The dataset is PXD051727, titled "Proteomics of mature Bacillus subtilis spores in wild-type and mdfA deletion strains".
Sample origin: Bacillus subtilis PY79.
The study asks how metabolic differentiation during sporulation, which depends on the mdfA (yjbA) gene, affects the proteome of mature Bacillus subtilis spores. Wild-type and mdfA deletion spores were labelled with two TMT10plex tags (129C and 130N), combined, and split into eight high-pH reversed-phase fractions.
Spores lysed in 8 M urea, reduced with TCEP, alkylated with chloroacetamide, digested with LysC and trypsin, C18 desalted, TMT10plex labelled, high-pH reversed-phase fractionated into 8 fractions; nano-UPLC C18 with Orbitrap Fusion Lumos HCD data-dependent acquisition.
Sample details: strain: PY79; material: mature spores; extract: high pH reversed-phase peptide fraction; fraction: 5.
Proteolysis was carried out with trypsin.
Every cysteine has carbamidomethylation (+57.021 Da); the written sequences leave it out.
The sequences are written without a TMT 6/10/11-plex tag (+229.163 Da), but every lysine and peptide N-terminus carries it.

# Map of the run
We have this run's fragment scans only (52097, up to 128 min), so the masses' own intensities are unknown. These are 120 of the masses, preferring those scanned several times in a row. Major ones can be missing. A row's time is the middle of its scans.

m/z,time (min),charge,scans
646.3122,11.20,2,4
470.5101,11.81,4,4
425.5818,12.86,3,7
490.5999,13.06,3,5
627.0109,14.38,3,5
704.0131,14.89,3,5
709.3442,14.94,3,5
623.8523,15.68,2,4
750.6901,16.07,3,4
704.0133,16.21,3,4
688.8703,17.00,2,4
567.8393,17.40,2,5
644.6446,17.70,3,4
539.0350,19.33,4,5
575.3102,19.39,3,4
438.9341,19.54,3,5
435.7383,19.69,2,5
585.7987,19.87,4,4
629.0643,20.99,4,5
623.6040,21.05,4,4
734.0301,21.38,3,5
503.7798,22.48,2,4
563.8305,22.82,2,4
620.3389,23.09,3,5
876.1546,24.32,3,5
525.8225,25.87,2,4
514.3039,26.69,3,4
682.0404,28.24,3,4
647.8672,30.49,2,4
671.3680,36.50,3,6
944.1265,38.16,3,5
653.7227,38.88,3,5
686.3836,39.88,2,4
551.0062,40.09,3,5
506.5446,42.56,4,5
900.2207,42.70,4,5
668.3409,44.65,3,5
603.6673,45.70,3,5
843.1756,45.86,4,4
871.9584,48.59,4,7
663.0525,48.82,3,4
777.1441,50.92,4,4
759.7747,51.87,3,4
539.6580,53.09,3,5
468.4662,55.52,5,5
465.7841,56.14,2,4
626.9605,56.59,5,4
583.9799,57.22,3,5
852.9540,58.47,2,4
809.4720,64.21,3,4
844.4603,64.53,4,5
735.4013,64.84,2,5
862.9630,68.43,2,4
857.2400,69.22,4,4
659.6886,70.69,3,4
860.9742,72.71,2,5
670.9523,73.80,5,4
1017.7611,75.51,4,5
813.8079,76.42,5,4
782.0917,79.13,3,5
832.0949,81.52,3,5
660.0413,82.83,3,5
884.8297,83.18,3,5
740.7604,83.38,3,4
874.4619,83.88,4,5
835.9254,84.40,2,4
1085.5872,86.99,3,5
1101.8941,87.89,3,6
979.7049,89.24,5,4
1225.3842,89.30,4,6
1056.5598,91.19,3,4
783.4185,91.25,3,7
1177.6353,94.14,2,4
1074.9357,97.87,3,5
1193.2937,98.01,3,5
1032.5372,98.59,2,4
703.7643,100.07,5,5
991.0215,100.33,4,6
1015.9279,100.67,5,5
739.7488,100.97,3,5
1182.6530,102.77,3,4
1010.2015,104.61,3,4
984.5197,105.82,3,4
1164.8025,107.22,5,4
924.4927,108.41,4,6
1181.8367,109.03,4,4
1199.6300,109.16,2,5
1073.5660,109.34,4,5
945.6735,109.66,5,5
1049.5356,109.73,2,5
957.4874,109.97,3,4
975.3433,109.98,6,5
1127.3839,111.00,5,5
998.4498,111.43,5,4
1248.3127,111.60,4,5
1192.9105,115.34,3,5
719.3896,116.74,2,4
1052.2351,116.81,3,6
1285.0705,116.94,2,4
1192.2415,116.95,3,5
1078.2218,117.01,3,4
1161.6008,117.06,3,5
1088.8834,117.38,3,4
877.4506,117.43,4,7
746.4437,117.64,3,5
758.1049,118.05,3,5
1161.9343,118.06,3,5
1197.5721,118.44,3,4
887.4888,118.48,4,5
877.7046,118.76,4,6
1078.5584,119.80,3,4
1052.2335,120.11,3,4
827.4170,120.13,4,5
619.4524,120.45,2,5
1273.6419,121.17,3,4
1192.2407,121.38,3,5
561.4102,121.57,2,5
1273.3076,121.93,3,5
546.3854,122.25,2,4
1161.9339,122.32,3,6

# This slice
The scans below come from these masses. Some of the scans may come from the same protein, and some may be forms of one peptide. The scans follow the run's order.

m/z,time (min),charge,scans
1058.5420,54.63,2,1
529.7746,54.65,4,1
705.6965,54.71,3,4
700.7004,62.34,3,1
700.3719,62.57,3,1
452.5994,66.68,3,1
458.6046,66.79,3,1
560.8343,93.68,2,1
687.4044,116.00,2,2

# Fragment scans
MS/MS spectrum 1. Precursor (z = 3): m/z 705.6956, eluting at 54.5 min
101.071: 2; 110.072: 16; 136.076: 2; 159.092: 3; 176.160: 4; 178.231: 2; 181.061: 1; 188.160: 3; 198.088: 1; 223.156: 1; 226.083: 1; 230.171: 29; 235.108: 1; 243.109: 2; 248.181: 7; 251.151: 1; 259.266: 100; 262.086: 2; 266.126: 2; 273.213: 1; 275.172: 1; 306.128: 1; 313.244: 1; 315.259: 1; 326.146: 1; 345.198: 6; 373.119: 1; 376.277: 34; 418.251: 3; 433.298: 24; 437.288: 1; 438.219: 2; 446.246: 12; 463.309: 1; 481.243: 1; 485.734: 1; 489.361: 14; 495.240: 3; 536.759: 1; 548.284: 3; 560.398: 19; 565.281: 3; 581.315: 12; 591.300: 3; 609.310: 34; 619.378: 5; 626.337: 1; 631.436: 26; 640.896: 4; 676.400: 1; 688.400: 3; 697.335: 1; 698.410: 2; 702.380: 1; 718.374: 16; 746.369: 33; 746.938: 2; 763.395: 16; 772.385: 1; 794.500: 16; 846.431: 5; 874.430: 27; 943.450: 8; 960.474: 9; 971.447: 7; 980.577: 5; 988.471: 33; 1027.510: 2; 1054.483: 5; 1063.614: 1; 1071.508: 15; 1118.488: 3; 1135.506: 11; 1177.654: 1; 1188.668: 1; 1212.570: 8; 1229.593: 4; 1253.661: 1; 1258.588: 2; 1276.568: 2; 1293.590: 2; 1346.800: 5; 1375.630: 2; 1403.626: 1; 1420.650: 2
Annotation: y1 at 376.277, y2 at 489.361, y3 at 560.398, y4 at 631.436, y5 at 794.500, y6 at 980.577, b1 at 345.198, b2 at 446.246, b3 at 609.310, b4 at 746.369, b5 at 874.430, b6 at 988.471, b7 at 1135.506, y7-CH4SO at 1063.614, y8-CH4SO at 1177.654, b3-H2O at 591.300, b6-NH3 at 971.447, b6-H2O++ at 485.734, b7-CH4SO at 1071.508, b7-NH3 at 1118.488, b9-CH4SO at 1420.650, a2 at 418.251, a3 at 581.315, a4 at 718.374, a5 at 846.431, a6 at 960.474, internal-YA at 235.108, internal-QN at 243.109, internal-NM(ox) at 262.086, internal-HQ at 266.126, immonium Q at 101.071, immonium H at 110.072, immonium Y at 136.076, immonium W at 159.092, cleaved tag at 230.171
Putative peptide: DTYHQNM(ox)WYAAIK, confident, 99%
Source protein: Uncharacterized protein YjqC (yjqC, O34423)

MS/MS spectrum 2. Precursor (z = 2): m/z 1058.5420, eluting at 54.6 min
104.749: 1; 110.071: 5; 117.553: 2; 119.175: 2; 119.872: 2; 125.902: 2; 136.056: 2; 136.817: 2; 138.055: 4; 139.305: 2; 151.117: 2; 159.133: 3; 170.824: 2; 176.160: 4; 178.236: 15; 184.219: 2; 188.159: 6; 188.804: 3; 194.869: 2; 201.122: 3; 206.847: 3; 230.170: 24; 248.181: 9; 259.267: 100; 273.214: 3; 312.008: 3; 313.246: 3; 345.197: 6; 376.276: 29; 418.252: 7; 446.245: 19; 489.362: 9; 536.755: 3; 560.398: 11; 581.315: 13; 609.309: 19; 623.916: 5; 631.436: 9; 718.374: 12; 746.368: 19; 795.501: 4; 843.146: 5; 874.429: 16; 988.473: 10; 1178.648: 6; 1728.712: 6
Annotation: y1 at 376.276, y2 at 489.362, y3 at 560.398, y4 at 631.436, b1 at 345.197, b2 at 446.245, b3 at 609.309, b4 at 746.368, b5 at 874.429, b6 at 988.473, a2 at 418.252, a3 at 581.315, a4 at 718.374, immonium H at 110.071, cleaved tag at 230.170
Putative peptide: DTYHQNM(ox)WYAAIK at M+1, fairly confident, 95%
Source protein: Uncharacterized protein YjqC (yjqC, O34423)

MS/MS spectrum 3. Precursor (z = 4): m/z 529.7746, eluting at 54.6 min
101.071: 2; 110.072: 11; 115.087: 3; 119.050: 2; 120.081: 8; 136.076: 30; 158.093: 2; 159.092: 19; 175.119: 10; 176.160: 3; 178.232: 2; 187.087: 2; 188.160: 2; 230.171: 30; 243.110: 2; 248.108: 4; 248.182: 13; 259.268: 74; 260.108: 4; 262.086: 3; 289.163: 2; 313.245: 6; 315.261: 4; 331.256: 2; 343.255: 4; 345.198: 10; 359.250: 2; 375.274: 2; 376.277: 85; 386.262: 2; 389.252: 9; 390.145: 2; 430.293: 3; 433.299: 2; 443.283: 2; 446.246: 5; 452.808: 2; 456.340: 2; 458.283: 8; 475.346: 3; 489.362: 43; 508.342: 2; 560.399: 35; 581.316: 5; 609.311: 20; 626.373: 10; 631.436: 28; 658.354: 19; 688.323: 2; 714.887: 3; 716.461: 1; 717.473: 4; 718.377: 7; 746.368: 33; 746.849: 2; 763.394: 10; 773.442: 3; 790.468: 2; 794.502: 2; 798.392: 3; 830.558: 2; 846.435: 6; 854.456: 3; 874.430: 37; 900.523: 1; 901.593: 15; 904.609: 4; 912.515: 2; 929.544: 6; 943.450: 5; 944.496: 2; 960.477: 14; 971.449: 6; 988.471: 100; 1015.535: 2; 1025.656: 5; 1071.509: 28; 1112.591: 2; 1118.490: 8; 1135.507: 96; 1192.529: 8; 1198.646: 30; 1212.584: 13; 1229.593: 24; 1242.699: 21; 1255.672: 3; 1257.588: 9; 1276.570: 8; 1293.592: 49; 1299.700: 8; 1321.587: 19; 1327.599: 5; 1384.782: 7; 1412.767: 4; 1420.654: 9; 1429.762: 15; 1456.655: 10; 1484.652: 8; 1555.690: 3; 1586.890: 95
Annotation: y1 at 376.277, y2 at 489.362, y3 at 560.399, y4 at 631.436, y5 at 794.502, b1 at 345.198, b2 at 446.246, b3 at 609.311, b4 at 746.368, b5 at 874.430, b6 at 988.471, b7 at 1135.507, b8 at 1321.587, b9 at 1484.652, b10 at 1555.690, y1-NH3 at 359.250, b6-NH3 at 971.449, b7-CH4SO at 1071.509, b7-NH3 at 1118.490, b8-CH4SO at 1257.588, b9-CH4SO at 1420.654, a3 at 581.316, a4 at 718.377, a5 at 846.435, a6 at 960.477, a8 at 1293.592, a9 at 1456.655, internal-QN at 243.110, internal-NM(ox) at 262.086, internal-QNM(ox) at 390.145, immonium Q at 101.071, immonium H at 110.072, immonium Y at 136.076, immonium W at 159.092, cleaved tag at 230.171
Putative peptide: DTYHQNM(ox)WYAAIK at M+1, confident, 98%
Source protein: Uncharacterized protein YjqC (yjqC, O34423)

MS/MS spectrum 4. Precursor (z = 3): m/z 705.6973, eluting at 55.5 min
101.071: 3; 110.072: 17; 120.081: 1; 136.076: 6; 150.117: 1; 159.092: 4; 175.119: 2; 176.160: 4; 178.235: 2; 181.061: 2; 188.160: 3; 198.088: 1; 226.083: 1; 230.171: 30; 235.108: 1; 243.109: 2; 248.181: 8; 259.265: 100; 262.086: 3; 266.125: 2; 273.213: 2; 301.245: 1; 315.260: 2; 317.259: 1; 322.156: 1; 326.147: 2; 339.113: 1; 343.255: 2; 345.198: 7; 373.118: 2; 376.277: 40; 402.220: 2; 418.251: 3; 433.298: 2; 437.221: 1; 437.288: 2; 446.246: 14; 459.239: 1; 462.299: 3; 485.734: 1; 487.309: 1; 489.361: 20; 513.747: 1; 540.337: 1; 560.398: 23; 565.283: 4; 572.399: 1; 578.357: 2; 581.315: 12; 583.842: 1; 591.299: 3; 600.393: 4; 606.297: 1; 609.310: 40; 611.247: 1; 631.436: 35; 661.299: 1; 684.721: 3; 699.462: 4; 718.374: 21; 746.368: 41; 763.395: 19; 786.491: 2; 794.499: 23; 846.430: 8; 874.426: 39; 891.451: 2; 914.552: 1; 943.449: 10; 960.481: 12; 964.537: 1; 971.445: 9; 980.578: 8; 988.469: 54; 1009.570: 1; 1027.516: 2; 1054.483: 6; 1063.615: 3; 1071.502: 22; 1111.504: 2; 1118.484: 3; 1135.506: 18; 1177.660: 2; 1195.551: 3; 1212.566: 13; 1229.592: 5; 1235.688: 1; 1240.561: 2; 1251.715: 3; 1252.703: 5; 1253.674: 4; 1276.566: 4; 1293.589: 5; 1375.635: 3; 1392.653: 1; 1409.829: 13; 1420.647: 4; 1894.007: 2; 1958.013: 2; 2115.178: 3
The same precursor as scan 1. Shared peaks include scan 1's b6, b7, y1, y2, y3, y4, y5 and y6.
Annotation: y1 at 376.277, y2 at 489.361, y3 at 560.398, y4 at 631.436, y5 at 794.499, y6 at 980.578, b1 at 345.198, b2 at 446.246, b3 at 609.310, b4 at 746.368, b5 at 874.426, b6 at 988.469, b7 at 1135.506, b8++ at 661.299, y7-CH4SO at 1063.615, y8-CH4SO at 1177.660, b3-H2O at 591.299, b6-NH3 at 971.445, b6-H2O++ at 485.734, b7-CH4SO at 1071.502, b7-NH3 at 1118.484, b9-CH4SO at 1420.647, a2 at 418.251, a3 at 581.315, a4 at 718.374, a5 at 846.430, a6 at 960.481, internal-YA at 235.108, internal-QN at 243.109, internal-NM(ox) at 262.086, internal-HQ at 266.125, immonium Q at 101.071, immonium H at 110.072, immonium Y at 136.076, immonium W at 159.092, cleaved tag at 230.171
Putative peptide: DTYHQNM(ox)WYAAIK, confident, 99%
Source protein: Uncharacterized protein YjqC (yjqC, O34423)

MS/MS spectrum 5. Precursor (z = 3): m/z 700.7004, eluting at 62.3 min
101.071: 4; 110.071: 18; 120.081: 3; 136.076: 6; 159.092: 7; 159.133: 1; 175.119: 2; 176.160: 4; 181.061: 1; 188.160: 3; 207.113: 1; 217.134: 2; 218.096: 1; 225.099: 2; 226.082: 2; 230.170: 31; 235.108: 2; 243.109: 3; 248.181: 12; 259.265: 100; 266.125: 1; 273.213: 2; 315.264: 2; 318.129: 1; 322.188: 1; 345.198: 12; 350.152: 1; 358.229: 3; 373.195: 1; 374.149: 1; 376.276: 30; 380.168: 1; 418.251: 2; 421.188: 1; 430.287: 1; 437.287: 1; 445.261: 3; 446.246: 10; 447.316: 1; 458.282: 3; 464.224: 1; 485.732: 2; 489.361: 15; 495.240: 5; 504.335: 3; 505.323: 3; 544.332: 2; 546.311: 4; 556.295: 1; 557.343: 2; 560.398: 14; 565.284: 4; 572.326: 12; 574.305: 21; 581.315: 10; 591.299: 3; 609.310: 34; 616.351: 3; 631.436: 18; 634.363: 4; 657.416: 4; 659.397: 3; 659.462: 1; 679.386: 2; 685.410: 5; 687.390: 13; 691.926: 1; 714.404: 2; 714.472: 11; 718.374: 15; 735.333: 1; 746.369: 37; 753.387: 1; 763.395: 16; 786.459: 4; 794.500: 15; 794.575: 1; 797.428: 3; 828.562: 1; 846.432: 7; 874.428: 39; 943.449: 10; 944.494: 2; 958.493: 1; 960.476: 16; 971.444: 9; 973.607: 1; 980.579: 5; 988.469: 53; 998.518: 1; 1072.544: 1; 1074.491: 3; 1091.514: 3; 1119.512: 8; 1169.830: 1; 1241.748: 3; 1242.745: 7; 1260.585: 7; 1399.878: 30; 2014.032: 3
Annotation: y1 at 376.276, y2 at 489.361, y3 at 560.398, y4 at 631.436, y5 at 794.500, y6 at 980.579, b1 at 345.198, b2 at 446.246, b3 at 609.310, b4 at 746.369, b5 at 874.428, b6 at 988.469, b7 at 1119.512, b3-H2O at 591.299, b6-NH3 at 971.444, b6-H2O++ at 485.732, a2 at 418.251, a3 at 581.315, a4 at 718.374, a5 at 846.432, a6 at 960.476, a7 at 1091.514, internal-YA-CO at 207.113, internal-YA at 235.108, internal-QN at 243.109, internal-HQ at 266.125, internal-MW at 318.129, internal-WY at 350.152, internal-QNM at 374.149, internal-HQN at 380.168, internal-WYA at 421.188, immonium Q at 101.071, immonium H at 110.071, immonium Y at 136.076, immonium W at 159.092, cleaved tag at 230.170
Putative peptide: DTYHQNMWYAAIK at M+1, confident, 99%
Source protein: Uncharacterized protein YjqC (yjqC, O34423)

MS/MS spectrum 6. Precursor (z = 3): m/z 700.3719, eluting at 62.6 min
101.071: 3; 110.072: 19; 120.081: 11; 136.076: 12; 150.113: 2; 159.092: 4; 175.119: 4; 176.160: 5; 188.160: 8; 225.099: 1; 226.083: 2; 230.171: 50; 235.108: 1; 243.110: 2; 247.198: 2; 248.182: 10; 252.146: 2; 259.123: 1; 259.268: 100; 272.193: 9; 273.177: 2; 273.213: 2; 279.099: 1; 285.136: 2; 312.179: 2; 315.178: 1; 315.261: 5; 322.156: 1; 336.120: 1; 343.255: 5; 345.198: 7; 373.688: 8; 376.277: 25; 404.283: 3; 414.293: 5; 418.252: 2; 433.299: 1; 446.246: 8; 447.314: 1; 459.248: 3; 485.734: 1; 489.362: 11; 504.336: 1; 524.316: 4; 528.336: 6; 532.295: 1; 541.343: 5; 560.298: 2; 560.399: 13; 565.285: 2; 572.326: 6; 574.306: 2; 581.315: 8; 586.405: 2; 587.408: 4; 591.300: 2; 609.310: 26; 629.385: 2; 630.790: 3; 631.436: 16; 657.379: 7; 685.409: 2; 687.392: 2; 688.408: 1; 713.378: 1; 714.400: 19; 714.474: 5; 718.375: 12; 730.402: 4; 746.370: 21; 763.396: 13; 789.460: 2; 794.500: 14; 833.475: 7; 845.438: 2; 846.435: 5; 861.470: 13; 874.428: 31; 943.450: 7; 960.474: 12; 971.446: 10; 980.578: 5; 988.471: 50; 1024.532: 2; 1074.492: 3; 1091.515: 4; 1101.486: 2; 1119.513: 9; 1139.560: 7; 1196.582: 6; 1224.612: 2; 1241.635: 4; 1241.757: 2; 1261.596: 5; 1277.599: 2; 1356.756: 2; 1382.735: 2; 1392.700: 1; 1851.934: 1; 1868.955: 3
Relative to scan 1, the neutral mass is about 15.97 Da lighter. The peaks in common include that scan's b5, b6, y1, y2, y3, y4, y5 and y6. Shifted by that mass: scan 1's b7 to 1119.513.
Annotation: y1 at 376.277, y2 at 489.362, y3 at 560.399, y4 at 631.436, y5 at 794.500, y6 at 980.578, b1 at 345.198, b2 at 446.246, b3 at 609.310, b4 at 746.370, b4++ at 373.688, b5 at 874.428, b6 at 988.471, b7 at 1119.513, y3-NH3++ at 272.193, b3-H2O at 591.300, b6-NH3 at 971.446, b6-H2O++ at 485.734, a2 at 418.252, a3 at 581.315, a4 at 718.375, a5 at 846.435, a6 at 960.474, a7 at 1091.515, internal-YA at 235.108, internal-QN at 243.110, immonium Q at 101.071, immonium H at 110.072, immonium Y at 136.076, immonium W at 159.092, cleaved tag at 230.171
Putative peptide: DTYHQNMWYAAIK, fairly confident, 90%
Source protein: Uncharacterized protein YjqC (yjqC, O34423)

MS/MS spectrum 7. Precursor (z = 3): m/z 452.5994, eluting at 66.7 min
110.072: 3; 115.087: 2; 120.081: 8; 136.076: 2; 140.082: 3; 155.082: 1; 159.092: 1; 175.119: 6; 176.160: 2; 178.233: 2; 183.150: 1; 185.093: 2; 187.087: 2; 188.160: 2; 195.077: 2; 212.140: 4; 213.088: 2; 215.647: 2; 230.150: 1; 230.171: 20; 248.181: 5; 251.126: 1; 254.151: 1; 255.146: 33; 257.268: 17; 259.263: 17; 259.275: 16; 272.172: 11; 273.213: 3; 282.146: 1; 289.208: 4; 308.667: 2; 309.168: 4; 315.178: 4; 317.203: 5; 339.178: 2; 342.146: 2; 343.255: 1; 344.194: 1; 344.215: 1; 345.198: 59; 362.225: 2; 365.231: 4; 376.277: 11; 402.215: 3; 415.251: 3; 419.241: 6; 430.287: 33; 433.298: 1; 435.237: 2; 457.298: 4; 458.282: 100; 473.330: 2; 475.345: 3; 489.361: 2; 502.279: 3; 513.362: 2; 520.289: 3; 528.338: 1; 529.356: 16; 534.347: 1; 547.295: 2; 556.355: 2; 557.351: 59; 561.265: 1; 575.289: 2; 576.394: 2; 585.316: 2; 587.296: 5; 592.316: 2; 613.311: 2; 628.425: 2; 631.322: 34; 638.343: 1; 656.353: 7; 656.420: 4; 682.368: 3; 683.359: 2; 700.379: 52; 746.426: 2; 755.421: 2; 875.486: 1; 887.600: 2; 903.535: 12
Annotation: y1 at 175.119, y2 at 272.172, y3 at 419.241, y4 at 520.289, y6 at 700.379, b1 at 345.198, b2 at 458.282, b3 at 557.351, b4 at 656.420, y2-NH3 at 255.146, y3-NH3 at 402.215, y4-H2O at 502.279, y5-H2O at 585.316, y6-H2O at 682.368, y6-NH3 at 683.359, a1 at 317.203, a2 at 430.287, a3 at 529.356, a4 at 628.425, internal-T(-h2o)T at 185.093, internal-PT(-h2o)T at 282.146, immonium F at 120.081, cleaved tag at 230.171
Putative peptide: DIVVPT(-h2o)TFPR, leaning, 75% / DIVVPTT(-h2o)FPR, doubtful, 10%
Too few site-determining ions to place the modification firmly.
Source protein: Uncharacterized protein YjqC (yjqC, O34423)

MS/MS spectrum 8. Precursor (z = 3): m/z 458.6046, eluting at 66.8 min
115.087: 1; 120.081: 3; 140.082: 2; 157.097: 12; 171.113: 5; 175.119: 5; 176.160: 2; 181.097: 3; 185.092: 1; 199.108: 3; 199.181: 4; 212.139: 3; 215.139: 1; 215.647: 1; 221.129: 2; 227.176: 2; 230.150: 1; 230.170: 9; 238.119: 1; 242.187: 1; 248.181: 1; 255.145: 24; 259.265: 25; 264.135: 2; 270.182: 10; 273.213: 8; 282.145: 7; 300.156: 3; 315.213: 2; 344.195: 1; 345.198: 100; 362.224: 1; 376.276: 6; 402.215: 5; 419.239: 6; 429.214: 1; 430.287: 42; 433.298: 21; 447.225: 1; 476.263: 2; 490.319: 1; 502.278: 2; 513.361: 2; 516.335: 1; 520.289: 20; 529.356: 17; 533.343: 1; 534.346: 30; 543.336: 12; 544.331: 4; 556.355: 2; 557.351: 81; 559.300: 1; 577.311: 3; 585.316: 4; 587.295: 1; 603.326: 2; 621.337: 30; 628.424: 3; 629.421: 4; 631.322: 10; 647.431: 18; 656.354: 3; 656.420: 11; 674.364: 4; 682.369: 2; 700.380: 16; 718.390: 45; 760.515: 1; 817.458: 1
Annotation: y1 at 175.119, y3 at 419.239, y4 at 520.289, y5 at 621.337, y6 at 718.390, y7 at 817.458, b1 at 345.198, b3 at 557.351, b4 at 656.420, y2-NH3 at 255.145, y3-NH3 at 402.215, y4-H2O at 502.278, y5-H2O at 603.326, y6-H2O at 700.380, a2 at 430.287, a3 at 529.356, a4 at 628.424, internal-PT-CO at 171.113, internal-PT-H2O at 181.097, internal-PT at 199.108, internal-PTT-H2O at 282.145, internal-PTT at 300.156, internal-PTTF at 447.225, immonium F at 120.081, cleaved tag at 230.170
Putative peptide: DIVVPTTFPR, confident, 99%
Source protein: Uncharacterized protein YjqC (yjqC, O34423)

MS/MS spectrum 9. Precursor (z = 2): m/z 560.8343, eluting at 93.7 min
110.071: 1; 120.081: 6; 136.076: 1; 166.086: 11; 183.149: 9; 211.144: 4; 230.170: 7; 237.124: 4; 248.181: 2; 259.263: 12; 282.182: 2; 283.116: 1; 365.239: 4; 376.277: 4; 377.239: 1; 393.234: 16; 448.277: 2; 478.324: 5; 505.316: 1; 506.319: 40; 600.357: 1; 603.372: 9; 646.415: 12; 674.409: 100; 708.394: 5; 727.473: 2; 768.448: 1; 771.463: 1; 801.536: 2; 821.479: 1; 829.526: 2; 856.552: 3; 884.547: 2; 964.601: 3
Annotation: y1 at 166.086, y2 at 237.124, b1 at 393.234, b2 at 506.319, b3 at 603.372, b4 at 674.409, b5 at 771.463, b6 at 884.547, a1 at 365.239, a2 at 478.324, a4 at 646.415, a6 at 856.552, internal-IP-CO at 183.149, internal-IP at 211.144, internal-IPA at 282.182, immonium F at 120.081, immonium Y at 136.076, cleaved tag at 230.170
Putative peptide: YIPAPIAF, confident, 99%
Source protein: Uncharacterized protein YjqC (yjqC, O34423)

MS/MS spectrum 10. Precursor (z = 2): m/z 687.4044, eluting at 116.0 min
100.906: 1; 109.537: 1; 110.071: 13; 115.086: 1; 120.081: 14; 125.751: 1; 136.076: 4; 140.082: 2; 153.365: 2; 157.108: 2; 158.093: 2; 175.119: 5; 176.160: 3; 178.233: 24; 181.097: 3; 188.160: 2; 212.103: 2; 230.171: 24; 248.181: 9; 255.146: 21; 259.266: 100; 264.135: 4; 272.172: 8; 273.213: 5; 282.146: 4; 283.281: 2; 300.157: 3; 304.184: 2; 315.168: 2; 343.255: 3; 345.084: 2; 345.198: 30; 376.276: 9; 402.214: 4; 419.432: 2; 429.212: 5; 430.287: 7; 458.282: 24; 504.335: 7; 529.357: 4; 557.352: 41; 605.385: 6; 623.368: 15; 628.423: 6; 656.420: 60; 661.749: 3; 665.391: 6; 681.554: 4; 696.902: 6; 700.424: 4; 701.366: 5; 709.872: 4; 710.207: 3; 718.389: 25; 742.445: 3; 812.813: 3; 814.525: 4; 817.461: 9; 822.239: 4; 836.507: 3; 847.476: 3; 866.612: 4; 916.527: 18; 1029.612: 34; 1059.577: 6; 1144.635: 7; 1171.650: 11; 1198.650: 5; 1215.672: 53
The same neutral mass as scan 8, in a different charge state, but 49 min later. Recurring here: scan 8's b1, b3, b4, y1, y6 and y7.
Annotation: y1 at 175.119, y2 at 272.172, y6 at 718.389, y7 at 817.461, y8 at 916.527, y9 at 1029.612, b1 at 345.198, b2 at 458.282, b3 at 557.352, b4 at 656.420, y1-H2O at 157.108, y1-NH3 at 158.093, y2-NH3 at 255.146, y3-NH3 at 402.214, y6-NH3 at 701.366, b6-H2O at 836.507, a2 at 430.287, a3 at 529.357, a4 at 628.423, internal-PTT-H2O at 282.146, internal-PTT at 300.157, immonium F at 120.081, cleaved tag at 230.171
Putative peptide: DIVVPTTFPR, confident, 99%
Source protein: Uncharacterized protein YjqC (yjqC, O34423)

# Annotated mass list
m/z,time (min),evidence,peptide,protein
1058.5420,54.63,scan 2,DTYHQNM(ox)WYAAIK at M+1,yjqC
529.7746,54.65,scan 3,DTYHQNM(ox)WYAAIK at M+1,yjqC
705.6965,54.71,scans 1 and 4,DTYHQNM(ox)WYAAIK,yjqC
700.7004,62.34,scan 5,DTYHQNMWYAAIK at M+1,yjqC
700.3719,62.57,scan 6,DTYHQNMWYAAIK,yjqC
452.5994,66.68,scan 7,DIVVPT(-h2o)TFPR (site uncertain),yjqC
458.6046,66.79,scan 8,DIVVPTTFPR,yjqC
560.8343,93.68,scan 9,YIPAPIAF,yjqC
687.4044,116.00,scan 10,DIVVPTTFPR,yjqC

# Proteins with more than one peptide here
- Scans 1, 2, 3, 4, 5, 6, 7, 8, 9 and 10: 3 peptides of Uncharacterized protein YjqC (yjqC, O34423). These scans cover residues 180-192, 200-209 and 248-255 of its 278 residues.